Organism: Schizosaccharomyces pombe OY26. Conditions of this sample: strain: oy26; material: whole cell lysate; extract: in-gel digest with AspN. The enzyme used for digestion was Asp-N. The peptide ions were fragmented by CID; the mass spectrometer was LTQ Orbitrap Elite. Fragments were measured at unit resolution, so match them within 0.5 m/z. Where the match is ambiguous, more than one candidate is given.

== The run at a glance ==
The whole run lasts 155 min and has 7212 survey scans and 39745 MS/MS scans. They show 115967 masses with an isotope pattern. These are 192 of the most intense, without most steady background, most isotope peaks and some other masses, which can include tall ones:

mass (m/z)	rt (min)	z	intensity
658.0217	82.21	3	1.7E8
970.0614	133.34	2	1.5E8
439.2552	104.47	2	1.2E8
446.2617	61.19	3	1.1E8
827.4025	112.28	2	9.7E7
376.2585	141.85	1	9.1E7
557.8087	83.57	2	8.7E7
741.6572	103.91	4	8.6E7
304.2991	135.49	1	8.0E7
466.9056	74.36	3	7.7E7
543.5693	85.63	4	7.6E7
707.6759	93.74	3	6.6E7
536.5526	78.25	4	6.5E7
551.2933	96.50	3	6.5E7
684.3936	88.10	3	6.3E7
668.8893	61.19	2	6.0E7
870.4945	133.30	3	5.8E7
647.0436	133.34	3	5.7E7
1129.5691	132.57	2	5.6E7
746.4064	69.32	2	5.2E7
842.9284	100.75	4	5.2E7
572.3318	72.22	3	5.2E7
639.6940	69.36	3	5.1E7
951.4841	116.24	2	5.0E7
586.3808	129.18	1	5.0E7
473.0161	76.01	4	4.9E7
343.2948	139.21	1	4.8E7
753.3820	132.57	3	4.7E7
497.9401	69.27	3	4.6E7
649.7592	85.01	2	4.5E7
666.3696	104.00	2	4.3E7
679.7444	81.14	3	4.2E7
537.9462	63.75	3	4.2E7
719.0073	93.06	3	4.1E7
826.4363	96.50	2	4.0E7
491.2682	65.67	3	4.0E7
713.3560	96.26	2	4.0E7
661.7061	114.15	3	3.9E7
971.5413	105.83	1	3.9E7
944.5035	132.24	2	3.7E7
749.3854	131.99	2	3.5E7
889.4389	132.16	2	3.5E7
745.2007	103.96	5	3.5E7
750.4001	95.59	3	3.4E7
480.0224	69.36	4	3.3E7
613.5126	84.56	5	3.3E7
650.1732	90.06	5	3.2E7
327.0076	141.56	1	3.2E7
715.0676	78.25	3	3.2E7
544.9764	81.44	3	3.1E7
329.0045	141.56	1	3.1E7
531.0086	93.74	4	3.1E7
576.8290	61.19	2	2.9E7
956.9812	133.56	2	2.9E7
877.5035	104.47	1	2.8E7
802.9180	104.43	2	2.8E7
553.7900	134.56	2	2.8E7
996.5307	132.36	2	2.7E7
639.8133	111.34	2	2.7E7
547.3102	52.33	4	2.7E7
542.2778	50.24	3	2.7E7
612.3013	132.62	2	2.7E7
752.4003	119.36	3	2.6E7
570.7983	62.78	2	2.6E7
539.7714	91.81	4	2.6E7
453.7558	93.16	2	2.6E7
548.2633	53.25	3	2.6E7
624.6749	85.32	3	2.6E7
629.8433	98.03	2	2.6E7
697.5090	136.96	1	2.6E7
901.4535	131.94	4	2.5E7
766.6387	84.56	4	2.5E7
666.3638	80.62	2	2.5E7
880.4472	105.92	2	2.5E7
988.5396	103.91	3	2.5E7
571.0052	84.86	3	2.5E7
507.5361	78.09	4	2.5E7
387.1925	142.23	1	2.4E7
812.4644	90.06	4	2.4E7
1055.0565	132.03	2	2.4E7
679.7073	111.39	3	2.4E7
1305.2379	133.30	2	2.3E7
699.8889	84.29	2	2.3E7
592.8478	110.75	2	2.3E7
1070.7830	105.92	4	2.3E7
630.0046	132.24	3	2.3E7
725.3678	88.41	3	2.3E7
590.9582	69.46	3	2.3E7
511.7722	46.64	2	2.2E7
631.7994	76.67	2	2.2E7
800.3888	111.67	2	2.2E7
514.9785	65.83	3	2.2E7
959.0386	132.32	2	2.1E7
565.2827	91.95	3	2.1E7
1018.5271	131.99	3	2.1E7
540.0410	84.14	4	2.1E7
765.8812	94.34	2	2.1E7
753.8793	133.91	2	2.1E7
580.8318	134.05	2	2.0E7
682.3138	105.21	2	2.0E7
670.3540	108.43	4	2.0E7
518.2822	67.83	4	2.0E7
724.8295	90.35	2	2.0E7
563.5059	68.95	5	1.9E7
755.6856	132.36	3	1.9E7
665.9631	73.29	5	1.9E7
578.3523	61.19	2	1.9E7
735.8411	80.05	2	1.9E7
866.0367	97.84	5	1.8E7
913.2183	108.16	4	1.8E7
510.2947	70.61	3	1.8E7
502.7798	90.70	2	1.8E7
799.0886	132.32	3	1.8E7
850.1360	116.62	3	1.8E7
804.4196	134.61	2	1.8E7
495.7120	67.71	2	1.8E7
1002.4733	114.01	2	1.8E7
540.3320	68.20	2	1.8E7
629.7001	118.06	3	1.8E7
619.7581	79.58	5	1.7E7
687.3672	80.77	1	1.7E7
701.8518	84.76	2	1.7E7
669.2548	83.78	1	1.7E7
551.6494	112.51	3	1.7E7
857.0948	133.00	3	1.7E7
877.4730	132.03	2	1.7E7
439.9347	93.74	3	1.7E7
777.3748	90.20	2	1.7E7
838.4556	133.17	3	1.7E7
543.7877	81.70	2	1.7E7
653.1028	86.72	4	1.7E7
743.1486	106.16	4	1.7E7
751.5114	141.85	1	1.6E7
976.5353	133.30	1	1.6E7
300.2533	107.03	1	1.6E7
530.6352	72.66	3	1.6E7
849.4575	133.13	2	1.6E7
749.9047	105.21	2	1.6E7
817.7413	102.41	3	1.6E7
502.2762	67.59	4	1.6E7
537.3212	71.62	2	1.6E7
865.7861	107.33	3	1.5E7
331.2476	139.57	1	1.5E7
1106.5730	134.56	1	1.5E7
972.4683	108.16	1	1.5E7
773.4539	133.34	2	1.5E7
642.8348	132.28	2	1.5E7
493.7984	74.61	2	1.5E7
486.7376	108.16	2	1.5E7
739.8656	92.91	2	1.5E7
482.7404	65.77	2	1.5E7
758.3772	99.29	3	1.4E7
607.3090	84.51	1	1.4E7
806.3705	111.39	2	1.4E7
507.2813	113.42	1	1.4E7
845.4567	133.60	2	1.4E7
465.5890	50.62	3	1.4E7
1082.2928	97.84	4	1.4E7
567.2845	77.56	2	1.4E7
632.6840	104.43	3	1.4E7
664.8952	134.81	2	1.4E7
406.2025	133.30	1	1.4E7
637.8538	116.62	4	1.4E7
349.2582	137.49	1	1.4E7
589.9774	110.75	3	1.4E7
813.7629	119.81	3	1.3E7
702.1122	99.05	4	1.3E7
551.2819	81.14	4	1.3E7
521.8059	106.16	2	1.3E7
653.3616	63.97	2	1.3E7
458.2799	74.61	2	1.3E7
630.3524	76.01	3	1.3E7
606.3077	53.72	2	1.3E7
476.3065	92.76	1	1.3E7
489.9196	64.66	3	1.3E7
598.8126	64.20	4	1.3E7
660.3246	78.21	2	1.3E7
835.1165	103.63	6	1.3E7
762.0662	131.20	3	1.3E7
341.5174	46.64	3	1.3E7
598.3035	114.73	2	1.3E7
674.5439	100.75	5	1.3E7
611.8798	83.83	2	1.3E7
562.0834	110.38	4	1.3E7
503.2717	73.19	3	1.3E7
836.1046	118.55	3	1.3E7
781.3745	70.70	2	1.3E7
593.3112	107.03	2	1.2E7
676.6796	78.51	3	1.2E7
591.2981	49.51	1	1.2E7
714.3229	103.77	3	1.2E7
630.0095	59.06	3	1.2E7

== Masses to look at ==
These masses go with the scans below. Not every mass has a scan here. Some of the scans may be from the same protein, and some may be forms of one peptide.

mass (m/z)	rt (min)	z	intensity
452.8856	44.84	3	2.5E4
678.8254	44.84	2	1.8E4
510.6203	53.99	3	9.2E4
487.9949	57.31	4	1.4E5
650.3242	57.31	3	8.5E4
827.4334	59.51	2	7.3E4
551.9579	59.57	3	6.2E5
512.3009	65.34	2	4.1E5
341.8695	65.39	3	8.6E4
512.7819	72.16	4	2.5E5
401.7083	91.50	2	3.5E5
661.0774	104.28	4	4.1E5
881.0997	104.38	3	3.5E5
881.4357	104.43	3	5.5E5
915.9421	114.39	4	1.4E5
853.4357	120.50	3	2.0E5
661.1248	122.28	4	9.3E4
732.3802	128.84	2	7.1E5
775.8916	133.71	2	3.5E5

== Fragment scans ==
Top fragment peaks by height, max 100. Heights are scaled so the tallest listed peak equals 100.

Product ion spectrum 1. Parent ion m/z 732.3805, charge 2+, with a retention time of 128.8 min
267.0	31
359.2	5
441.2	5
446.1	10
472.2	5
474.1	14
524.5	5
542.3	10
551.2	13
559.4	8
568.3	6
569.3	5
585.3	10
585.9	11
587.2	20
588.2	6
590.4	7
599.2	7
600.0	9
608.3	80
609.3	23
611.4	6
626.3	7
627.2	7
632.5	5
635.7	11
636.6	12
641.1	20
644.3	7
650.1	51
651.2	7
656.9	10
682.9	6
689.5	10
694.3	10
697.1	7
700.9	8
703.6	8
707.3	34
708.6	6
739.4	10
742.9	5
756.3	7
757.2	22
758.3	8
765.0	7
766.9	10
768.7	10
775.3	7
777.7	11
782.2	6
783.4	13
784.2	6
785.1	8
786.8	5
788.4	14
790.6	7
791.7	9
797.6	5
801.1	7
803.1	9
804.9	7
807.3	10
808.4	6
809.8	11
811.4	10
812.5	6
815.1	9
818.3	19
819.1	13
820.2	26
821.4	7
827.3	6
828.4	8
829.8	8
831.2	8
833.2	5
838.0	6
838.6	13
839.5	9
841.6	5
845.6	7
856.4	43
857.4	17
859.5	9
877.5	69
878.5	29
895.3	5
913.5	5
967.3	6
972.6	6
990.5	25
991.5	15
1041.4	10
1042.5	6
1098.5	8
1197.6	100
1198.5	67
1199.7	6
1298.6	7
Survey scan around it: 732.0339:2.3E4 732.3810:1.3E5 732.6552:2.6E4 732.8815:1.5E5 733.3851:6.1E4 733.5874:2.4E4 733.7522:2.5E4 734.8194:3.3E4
Ranked matches:
1. DDGWLGLVGKGVTF 0.99
Matched peaks: 267.0 y2 | 551.2 y5 | 608.3 y6 | 707.3 y7 | 877.5 y9 | 990.5 y10 | 474.1 b4 | 587.2 b5 | 644.3 b6 | 757.2 b7 | 856.4 b8 | 913.5 b9 | 1041.4 b10 | 1098.5 b11 | 1197.6 b12 | 1298.6 b13 | 650.1 b13++ | 859.5 y9-H2O | 972.6 y10-H2O | 626.3 b6-H2O | 739.4 b7-H2O | 895.3 b9-H2O | 446.1 a4 | 828.4 a8 | 588.2 b5 M+1 | 609.3 y6 M+1 | 758.3 b7 M+1 | 857.4 b8 M+1 | 878.5 y9 M+1 | 991.5 y10 M+1 | 1042.5 b10 M+1 | 1198.5 b12 M+1

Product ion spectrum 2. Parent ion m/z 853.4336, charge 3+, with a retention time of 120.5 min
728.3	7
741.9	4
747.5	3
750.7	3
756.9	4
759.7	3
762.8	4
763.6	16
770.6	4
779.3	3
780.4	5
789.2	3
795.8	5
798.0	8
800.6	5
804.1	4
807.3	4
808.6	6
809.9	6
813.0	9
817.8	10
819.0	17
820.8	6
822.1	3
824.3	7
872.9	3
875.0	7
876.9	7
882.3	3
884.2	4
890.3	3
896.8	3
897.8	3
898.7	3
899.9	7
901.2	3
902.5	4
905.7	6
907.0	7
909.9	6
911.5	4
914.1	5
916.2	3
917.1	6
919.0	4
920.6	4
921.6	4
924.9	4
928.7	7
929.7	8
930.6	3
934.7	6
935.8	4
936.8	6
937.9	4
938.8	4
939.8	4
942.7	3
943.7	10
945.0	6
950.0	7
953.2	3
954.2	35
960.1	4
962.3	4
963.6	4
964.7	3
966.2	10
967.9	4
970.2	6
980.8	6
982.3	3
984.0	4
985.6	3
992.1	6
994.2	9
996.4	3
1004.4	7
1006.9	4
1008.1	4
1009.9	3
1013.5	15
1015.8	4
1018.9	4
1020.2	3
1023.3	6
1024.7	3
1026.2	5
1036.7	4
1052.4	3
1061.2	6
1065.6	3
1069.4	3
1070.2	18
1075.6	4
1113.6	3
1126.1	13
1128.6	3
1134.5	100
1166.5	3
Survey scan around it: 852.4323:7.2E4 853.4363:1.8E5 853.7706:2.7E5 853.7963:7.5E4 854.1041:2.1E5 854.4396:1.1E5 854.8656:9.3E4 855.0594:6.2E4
Ranked matches:
1. DILTKLGYKNIGNYTGSWLEWS 0.90
Matched peaks: 1013.5 b18++ | 1134.5 b20++

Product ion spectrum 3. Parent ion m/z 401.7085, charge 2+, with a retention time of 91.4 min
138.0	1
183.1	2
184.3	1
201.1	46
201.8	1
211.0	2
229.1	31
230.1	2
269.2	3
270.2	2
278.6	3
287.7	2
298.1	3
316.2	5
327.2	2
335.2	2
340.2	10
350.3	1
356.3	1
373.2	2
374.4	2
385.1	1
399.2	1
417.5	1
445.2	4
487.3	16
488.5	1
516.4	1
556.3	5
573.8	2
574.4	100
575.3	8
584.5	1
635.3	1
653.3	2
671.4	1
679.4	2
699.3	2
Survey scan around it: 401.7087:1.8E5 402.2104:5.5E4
Ranked matches:
1. DLSFAHL 0.99
Matched peaks: 269.2 y2 | 340.2 y3 | 487.3 y4 | 574.4 y5 | 229.1 b2 | 316.2 b3 | 556.3 y5-H2O | 278.6 y5-H2O++ | 298.1 b3-H2O | 445.2 b4-H2O | 653.3 b6-H2O | 201.1 a2 | 488.5 y4 M+1 | 575.3 y5 M+1

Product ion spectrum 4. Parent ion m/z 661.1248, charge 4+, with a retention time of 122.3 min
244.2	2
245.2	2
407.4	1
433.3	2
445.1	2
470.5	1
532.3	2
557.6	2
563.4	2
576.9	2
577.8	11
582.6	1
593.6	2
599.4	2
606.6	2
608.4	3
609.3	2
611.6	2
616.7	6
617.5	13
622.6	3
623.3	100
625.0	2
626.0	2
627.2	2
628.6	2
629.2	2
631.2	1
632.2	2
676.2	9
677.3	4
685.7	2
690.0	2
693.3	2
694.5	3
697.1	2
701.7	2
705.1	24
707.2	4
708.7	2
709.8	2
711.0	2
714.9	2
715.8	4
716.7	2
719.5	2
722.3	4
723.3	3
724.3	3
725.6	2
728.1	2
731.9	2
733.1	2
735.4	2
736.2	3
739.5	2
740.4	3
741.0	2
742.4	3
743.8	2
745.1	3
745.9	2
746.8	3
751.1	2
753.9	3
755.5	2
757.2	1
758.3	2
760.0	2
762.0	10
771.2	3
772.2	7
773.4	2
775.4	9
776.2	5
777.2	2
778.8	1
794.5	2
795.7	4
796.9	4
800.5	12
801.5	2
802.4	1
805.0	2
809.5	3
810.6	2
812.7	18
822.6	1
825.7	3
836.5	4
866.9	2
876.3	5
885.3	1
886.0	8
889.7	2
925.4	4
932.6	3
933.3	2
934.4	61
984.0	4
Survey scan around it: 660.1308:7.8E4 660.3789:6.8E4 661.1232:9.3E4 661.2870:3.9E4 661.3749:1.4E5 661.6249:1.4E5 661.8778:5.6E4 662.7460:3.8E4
Ranked matches:
1. DQYAVVVPFTLPGDIVKAKLHFLA 0.90
Matched peaks: 705.1 y13++ | 762.0 y14++ | 886.0 y16++ | 934.4 y17++ | 623.3 y17+++ | 800.5 y22+++ | 676.2 b6 | 775.4 b7 | 694.5 b13++ | 677.3 b6 M+1 | 776.2 b7 M+1

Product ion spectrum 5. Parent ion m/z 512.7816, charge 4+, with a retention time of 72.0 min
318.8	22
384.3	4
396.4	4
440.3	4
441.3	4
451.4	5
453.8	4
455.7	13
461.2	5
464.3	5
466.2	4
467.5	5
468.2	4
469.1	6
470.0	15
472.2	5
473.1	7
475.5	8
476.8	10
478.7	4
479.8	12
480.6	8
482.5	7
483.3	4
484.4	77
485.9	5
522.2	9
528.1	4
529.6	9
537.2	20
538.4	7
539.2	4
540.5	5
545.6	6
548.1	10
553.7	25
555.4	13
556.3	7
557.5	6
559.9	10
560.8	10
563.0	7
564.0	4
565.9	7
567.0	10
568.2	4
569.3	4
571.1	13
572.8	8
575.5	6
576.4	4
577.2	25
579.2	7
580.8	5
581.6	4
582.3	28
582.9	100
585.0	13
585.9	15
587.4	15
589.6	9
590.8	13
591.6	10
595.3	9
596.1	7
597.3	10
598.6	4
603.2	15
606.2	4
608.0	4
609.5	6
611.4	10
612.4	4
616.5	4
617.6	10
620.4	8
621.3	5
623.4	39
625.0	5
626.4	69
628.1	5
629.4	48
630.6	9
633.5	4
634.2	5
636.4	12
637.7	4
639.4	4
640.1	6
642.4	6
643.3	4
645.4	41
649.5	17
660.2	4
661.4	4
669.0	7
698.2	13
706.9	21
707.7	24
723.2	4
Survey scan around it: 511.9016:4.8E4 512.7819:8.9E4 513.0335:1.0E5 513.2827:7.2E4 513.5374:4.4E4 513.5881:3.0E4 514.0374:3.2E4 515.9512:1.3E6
Ranked matches:
1. DGMSGRPVRTIIEVARKY 0.98
Matched peaks: 537.2 y4 | 636.4 y5 | 626.4 y16+++ | 645.4 y17+++ | 529.6 b10++ | 585.9 b11++ | 706.9 b13++ | 623.4 b17+++ | 538.4 y4 M+1

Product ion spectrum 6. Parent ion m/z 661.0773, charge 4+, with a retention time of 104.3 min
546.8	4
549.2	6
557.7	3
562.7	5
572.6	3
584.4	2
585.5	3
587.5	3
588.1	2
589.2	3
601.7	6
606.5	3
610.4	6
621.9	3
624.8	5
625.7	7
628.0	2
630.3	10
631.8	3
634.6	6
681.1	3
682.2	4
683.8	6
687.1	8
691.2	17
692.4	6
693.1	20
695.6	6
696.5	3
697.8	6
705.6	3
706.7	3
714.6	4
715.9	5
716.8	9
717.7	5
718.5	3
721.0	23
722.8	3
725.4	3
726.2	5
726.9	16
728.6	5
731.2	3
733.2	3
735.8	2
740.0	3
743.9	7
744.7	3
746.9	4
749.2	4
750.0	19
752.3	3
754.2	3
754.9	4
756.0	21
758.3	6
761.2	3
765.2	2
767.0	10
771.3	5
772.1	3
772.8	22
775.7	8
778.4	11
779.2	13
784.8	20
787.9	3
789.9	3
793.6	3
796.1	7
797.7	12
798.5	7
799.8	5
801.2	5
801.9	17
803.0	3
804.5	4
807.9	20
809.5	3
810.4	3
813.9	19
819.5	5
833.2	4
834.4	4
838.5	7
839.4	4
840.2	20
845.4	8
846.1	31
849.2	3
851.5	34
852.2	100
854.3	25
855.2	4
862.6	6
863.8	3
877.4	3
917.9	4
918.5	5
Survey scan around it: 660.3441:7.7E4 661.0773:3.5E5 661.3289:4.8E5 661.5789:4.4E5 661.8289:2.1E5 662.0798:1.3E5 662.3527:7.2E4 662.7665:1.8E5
Ranked matches:
1. DLFWRMPFHEAYLKQLTSSSNA 0.99
Matched peaks: 797.7 b12++ | 854.3 b13++ | 851.5 b21+++

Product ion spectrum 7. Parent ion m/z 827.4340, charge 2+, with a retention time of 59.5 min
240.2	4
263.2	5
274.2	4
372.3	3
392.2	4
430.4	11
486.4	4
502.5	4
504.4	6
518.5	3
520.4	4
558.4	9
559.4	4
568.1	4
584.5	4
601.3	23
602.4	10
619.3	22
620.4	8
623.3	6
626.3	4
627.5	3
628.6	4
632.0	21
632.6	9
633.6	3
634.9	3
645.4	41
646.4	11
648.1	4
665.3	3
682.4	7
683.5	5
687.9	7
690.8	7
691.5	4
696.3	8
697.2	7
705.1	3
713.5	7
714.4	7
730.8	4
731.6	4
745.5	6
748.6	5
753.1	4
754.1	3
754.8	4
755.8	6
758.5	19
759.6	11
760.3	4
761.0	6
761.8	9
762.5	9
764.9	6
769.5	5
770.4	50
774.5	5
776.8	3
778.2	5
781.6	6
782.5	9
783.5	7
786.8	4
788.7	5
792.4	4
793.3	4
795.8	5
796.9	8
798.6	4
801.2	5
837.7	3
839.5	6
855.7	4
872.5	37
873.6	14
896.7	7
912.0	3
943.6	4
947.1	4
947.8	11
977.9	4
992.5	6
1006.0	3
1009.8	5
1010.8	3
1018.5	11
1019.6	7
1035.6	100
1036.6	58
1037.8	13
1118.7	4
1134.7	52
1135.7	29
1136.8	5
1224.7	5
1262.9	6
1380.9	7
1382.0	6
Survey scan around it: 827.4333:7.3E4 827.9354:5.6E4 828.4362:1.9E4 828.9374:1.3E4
Ranked matches:
1. DFEKVYNLSKRPTG 0.99
Matched peaks: 274.2 y3 | 430.4 y4 | 558.4 y5 | 645.4 y6 | 758.5 y7 | 872.5 y8 | 1035.6 y9 | 1134.7 y10 | 632.0 y11++ | 696.3 y12++ | 770.4 y13++ | 263.2 b2 | 392.2 b3 | 520.4 b4 | 619.3 b5 | 782.5 b6 | 1224.7 b10 | 1018.5 y9-NH3 | 601.3 b5-H2O | 992.5 b8-NH3 | 559.4 y5 M+1 | 620.4 b5 M+1 | 646.4 y6 M+1 | 759.6 y7 M+1 | 873.6 y8 M+1 | 1019.6 y9-NH3 M+1 | 1036.6 y9 M+1 | 1135.7 y10 M+1

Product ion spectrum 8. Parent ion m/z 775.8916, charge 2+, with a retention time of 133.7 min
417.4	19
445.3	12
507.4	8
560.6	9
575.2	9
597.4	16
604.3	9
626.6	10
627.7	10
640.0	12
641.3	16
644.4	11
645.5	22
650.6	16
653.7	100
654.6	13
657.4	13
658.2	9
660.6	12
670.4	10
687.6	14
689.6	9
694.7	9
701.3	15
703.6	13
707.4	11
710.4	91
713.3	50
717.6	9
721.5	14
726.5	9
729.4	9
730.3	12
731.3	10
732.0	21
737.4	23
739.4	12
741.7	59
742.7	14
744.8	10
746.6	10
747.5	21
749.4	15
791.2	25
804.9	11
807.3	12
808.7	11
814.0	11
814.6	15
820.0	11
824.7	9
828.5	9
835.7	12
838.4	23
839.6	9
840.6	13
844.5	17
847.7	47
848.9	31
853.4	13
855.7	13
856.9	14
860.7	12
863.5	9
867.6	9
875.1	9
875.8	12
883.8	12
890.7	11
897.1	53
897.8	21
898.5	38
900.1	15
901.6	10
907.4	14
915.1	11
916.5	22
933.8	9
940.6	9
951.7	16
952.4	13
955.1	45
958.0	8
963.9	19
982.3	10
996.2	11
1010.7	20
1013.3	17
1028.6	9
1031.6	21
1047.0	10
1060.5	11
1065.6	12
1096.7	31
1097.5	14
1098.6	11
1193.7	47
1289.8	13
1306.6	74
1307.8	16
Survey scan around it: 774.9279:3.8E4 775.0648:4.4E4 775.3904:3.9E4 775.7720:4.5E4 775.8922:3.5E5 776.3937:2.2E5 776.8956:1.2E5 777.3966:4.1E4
Ranked matches:
1. DC[Carbamidomethyl]PLNLTSYEILL 0.90
Matched peaks: 737.4 y6 | 838.4 y7 | 951.7 y8 | 1065.6 y9 | 713.3 b6 | 1306.6 b11 | 839.6 y7 M+1

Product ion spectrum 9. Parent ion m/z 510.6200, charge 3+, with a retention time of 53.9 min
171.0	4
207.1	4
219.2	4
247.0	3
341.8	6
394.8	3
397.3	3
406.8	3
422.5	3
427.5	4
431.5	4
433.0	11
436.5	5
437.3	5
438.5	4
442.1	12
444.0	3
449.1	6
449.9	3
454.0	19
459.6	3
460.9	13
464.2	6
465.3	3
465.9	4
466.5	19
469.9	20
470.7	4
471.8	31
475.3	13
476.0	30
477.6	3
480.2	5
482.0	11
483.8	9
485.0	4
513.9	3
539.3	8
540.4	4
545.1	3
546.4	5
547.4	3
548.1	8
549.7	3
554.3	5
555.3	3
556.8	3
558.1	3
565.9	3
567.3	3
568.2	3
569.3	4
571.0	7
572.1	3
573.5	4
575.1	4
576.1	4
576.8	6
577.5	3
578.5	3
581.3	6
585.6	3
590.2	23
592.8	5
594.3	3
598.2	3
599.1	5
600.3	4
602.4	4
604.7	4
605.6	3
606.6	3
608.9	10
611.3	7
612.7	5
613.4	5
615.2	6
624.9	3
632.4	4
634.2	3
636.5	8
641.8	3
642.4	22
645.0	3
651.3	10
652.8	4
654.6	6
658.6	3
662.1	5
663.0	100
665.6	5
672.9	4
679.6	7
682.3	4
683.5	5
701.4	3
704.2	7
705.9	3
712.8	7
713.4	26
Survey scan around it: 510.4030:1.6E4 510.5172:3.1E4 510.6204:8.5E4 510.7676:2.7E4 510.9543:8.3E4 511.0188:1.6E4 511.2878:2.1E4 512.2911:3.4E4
Ranked matches:
1. DAKQRLLLMQQSV 0.30
Matched peaks: 469.9 b8++ | 471.8 b12+++ | 460.9 b8-H2O++

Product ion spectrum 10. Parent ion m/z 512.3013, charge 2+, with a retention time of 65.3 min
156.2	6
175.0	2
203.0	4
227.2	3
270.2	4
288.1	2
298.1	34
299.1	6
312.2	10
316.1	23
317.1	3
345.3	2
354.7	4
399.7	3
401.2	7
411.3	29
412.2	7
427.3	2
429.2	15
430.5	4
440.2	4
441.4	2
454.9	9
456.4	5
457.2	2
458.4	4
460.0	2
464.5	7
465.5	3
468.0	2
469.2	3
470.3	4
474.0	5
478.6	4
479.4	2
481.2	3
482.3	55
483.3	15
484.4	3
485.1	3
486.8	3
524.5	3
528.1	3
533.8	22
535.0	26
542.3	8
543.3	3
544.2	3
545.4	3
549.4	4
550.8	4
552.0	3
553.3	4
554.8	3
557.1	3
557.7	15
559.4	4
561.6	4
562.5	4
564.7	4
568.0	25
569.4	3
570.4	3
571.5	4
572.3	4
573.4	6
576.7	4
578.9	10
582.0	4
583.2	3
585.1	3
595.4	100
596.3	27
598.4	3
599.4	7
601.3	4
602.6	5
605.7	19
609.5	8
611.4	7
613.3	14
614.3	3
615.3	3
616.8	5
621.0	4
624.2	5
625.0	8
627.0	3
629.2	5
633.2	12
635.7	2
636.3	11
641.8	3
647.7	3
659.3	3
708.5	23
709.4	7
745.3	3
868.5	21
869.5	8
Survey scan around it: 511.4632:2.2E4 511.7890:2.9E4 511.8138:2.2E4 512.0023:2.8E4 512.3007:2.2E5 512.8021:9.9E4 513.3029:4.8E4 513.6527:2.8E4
Ranked matches:
1. DSLILAVRH 0.99
Matched peaks: 156.2 y1 | 312.2 y2 | 482.3 y4 | 595.4 y5 | 708.5 y6 | 454.9 y8++ | 203.0 b2 | 316.1 b3 | 429.2 b4 | 542.3 b5 | 613.3 b6 | 868.5 b8 | 288.1 a3 | 298.1 b3-H2O or y5++ | 411.3 y3 or b4-H2O | 483.3 y4 M+1 | 543.3 b5 M+1 | 596.3 y5 M+1 | 614.3 b6 M+1 | 709.4 y6 M+1 | 869.5 b8 M+1

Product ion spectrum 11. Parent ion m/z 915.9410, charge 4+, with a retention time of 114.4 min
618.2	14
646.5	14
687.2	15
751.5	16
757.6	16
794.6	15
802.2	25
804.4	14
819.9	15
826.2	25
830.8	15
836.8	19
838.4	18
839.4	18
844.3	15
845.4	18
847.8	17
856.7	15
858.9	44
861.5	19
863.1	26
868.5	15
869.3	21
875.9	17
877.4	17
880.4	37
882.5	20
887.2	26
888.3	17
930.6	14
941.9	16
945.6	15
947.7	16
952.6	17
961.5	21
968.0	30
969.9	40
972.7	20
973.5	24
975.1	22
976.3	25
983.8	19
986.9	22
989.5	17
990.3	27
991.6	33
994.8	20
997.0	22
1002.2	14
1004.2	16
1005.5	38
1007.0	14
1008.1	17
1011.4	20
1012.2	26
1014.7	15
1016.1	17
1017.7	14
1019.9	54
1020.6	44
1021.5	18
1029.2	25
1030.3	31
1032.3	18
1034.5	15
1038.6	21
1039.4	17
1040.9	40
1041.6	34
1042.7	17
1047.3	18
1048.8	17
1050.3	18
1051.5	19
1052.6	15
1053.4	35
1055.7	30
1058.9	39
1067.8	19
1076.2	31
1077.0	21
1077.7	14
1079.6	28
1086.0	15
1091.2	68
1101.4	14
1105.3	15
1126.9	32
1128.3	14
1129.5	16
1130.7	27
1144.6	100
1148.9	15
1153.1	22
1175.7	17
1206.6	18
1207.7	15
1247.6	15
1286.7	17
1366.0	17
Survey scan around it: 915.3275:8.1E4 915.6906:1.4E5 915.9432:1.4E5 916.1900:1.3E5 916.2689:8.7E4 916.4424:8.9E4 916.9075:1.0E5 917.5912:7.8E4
Ranked matches:
1. DLC[Carbamidomethyl]NVSRAGGGC[Carbamidomethyl]C[Carbamidomethyl]TAAAFIKC[Carbamidomethyl]FLAQKDLSFAHL as its M+2 isotope 0.98
Matched peaks: 930.6 y8 | 1129.5 y10 | 969.9 y16++ | 1005.5 y17++ | 1040.9 y18++ | 1076.2 y19++ | 1126.9 y20++ | 1206.6 y21++ | 1286.7 y22++ | 1019.9 y28+++ | 1091.2 y30+++ | 1144.6 y31+++ | 845.4 b7 | 973.5 b9 | 1030.3 b10 | 1247.6 b12 | 861.5 b17++ | 991.6 b19++ | 1055.7 b20++

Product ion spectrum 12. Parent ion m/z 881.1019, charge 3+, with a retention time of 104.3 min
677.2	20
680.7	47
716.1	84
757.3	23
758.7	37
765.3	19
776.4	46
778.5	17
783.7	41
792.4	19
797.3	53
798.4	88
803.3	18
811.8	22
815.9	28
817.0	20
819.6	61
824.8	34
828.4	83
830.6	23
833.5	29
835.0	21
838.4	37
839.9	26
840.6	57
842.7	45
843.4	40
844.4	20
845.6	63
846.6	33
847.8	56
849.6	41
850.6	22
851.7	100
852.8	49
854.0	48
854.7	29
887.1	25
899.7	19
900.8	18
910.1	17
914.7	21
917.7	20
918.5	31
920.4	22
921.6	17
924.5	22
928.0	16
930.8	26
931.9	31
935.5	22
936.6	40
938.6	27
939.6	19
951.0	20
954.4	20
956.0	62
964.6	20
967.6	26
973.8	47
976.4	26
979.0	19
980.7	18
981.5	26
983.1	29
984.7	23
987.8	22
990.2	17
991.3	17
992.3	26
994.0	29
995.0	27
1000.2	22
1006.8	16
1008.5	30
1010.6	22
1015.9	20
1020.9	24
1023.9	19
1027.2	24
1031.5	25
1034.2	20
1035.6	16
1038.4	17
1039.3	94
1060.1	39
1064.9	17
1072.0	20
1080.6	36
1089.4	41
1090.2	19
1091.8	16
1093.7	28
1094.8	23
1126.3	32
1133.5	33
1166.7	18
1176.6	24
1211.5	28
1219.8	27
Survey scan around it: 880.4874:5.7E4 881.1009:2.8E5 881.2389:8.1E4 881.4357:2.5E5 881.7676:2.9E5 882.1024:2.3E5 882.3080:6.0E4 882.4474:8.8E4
Ranked matches:
1. DLFWRMPFHEAYLKQLTSSSNA 0.99
Matched peaks: 935.5 y9 | 1133.5 y19++ | 716.1 b11++ | 797.3 b12++ | 1089.4 b17++ | 1219.8 b20++

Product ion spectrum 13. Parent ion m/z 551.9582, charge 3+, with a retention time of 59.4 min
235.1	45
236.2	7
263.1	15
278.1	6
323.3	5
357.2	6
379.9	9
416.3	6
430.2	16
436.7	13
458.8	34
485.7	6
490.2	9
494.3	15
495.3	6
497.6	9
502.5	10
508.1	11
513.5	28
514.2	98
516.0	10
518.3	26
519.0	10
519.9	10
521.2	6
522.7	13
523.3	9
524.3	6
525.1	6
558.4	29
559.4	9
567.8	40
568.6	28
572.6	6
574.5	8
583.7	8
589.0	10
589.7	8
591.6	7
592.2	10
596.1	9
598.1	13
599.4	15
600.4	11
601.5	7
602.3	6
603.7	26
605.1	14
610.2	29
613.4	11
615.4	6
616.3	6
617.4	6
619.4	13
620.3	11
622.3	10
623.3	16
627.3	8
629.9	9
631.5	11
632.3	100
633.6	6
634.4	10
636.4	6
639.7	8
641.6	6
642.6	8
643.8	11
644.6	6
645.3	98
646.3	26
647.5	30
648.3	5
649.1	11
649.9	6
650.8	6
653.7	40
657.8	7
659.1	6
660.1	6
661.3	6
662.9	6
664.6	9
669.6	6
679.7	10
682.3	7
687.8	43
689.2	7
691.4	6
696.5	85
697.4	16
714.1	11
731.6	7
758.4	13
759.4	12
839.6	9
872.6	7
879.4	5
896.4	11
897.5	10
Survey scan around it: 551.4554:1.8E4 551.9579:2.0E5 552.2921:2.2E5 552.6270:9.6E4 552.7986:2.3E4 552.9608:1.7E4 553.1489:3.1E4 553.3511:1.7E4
The same neutral mass as scan 7, at another charge and at about the same time. Recurring here: that scan's b2, y4, y5, y6, y7, y8, y11++ and y12++.
Ranked matches:
1. DFEKVYNLSKRPTG 0.99
Matched peaks: 430.2 y4 | 558.4 y5 | 645.3 y6 | 758.4 y7 | 379.9 y7++ | 872.6 y8 | 436.7 y8++ | 518.3 y9++ | 567.8 y10++ | 632.3 y11++ | 696.5 y12++ | 263.1 b2 | 896.4 b7 | 627.3 y6-H2O | 235.1 a2 | 559.4 y5 M+1 | 646.3 y6 M+1

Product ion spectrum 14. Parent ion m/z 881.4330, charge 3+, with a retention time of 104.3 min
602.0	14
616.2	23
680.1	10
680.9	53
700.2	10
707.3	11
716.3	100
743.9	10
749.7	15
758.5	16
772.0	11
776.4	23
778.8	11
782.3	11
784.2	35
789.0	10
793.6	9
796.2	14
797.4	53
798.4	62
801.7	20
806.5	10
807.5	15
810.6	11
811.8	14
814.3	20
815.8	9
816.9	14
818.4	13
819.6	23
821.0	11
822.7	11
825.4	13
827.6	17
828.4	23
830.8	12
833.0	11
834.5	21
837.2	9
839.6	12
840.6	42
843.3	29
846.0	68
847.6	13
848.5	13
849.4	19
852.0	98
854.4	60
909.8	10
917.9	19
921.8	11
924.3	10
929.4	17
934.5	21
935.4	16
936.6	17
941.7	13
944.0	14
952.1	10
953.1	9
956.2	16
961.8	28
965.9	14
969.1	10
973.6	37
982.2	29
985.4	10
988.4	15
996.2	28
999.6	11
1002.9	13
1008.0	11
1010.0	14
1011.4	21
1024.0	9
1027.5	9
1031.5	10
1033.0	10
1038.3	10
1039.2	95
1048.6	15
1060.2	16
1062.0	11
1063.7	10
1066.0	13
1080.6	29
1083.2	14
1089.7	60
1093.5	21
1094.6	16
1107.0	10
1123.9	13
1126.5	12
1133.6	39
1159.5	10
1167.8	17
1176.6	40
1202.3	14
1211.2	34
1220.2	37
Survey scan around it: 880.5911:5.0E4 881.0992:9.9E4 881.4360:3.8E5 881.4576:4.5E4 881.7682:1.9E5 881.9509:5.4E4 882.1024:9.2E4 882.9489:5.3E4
Ranked matches:
1. DLFWRMPFHEAYLKQLTSSSNA as its M+1 isotope 0.80
Matched peaks: 807.5 y8 | 1048.6 y10 | 1133.6 y19++ | 849.4 b6 | 1093.5 b8 | 716.3 b11++ | 797.4 b12++ | 854.4 b13++ | 917.9 b14++ | 982.2 b15++ | 1094.6 b8 M+1

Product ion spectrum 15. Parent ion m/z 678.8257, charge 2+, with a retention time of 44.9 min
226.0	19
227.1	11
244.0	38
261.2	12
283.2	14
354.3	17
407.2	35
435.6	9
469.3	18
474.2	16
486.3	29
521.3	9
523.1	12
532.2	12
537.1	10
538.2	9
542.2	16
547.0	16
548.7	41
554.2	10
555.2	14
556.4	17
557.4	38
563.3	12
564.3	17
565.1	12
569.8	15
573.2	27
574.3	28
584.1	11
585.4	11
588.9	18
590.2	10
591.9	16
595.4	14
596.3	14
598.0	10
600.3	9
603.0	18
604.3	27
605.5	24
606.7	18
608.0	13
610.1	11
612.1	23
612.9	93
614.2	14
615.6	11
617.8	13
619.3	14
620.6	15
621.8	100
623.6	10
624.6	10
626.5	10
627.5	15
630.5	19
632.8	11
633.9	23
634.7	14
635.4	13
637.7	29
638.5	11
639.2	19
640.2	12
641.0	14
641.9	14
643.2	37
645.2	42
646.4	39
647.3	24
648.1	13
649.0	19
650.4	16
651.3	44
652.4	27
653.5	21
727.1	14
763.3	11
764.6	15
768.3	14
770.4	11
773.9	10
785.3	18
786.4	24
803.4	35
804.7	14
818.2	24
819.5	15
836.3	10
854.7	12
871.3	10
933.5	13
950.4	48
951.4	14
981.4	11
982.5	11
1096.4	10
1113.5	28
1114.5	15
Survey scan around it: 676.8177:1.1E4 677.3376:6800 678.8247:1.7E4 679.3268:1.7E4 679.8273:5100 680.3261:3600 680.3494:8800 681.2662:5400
Ranked matches:
1. DQYFETSPKKN 0.99
Matched peaks: 261.2 y2 | 486.3 y4 | 573.2 y5 | 803.4 y7 | 950.4 y8 | 1113.5 y9 | 557.4 y9++ | 621.8 y10++ | 244.0 b2 | 407.2 b3 | 554.2 b4 | 871.3 b7 | 1096.4 b9 | 548.7 b9++ | 612.9 b10++ | 555.2 y5-H2O | 785.3 y7-H2O | 226.0 b2-H2O | 537.1 b4-NH3 | 951.4 y8 M+1 | 1114.5 y9 M+1

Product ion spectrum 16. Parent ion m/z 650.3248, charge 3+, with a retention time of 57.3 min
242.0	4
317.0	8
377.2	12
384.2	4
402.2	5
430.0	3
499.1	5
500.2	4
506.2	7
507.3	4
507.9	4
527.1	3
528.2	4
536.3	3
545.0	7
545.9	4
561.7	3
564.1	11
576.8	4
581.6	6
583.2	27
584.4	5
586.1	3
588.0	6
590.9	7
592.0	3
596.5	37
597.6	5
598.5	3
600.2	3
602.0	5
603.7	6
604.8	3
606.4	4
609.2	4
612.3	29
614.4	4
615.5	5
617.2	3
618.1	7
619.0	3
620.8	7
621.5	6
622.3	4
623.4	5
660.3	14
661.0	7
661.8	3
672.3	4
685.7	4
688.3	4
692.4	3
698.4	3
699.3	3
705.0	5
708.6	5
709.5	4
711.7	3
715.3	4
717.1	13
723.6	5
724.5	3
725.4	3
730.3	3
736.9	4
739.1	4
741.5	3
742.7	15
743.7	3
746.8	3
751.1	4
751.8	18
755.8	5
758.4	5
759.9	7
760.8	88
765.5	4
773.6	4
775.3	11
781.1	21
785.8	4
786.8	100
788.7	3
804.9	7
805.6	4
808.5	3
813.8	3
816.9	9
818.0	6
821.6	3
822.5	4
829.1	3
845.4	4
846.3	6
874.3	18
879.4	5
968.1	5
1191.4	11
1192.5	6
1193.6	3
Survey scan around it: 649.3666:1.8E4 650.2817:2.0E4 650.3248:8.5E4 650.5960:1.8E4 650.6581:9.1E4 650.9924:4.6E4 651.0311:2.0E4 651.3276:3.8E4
Ranked matches:
1. DSGGISIKPSQNMKEMRA 0.99
Matched peaks: 377.2 y3 | 506.2 y4 | 765.5 y6 | 879.4 y7 | 1191.4 y10 | 596.5 y10++ | 660.3 y11++ | 717.1 y12++ | 760.8 y13++ | 816.9 y14++ | 564.1 y15+++ | 874.3 y16++ | 583.2 y16+++ | 317.0 b4 | 758.4 b8 | 786.8 b15++ | 612.3 b7-H2O or y17+++ | 751.8 y13-NH3++ or y13-H2O++ | 1192.5 y10 M+1

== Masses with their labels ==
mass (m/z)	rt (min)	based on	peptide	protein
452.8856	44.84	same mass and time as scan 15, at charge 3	DQYFETSPKKN	SPAC13A11.05
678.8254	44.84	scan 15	DQYFETSPKKN	SPAC13A11.05
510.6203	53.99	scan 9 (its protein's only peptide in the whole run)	DAKQRLLLMQQSV (only a guess)	nse2, if the peptide is right (rests on one peptide)
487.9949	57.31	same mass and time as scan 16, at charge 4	DSGGISIKPSQNMKEMRA	SPAC13A11.05
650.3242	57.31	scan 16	DSGGISIKPSQNMKEMRA	SPAC13A11.05
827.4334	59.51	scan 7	DFEKVYNLSKRPTG	SPAC4H3.07c
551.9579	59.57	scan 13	DFEKVYNLSKRPTG	SPAC4H3.07c
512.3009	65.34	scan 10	DSLILAVRH	SPAC13A11.05
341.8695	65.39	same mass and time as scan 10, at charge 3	DSLILAVRH	SPAC13A11.05
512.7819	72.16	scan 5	DGMSGRPVRTIIEVARKY	SPAC13A11.05
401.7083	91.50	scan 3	DLSFAHL	SPAC13A11.05
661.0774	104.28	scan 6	DLFWRMPFHEAYLKQLTSSSNA	SPAC13A11.05
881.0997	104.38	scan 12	DLFWRMPFHEAYLKQLTSSSNA	SPAC13A11.05
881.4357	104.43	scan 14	DLFWRMPFHEAYLKQLTSSSNA as its M+1 isotope (uncertain)	SPAC13A11.05, if the peptide is right
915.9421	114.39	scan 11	DLC[Carbamidomethyl]NVSRAGGGC[Carbamidomethyl]C[Carbamidomethyl]TAAAFIKC[Carbamidomethyl]FLAQKDLSFAHL as its M+2 isotope	SPAC13A11.05
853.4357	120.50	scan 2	DILTKLGYKNIGNYTGSWLEWS	SPAC4H3.07c
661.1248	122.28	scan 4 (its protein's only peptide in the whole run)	DQYAVVVPFTLPGDIVKAKLHFLA	SPAC4G8.07c (rests on one peptide)
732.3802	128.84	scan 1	DDGWLGLVGKGVTF	SPAC13A11.05
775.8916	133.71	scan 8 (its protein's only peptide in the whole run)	DC[Carbamidomethyl]PLNLTSYEILL	mal1 (rests on one peptide)

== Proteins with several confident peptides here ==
- Scans 1, 3, 5, 6, 10, 11, 12, 15 and 16: 8 peptides of Putative aminopeptidase C13A11.05 (SPAC13A11.05, Q09735). These scans cover residues 32-40, 54-64, 271-302, 426-480 and 496-513 of its 513 residues. Scan 14 may belong here too.
- Scans 2, 7 and 13: 2 peptides of Putative thiosulfate sulfurtransferase, mitochondrial (SPAC4H3.07c, Q10215). These scans cover residues 30-43 and 115-136 of its 142 residues.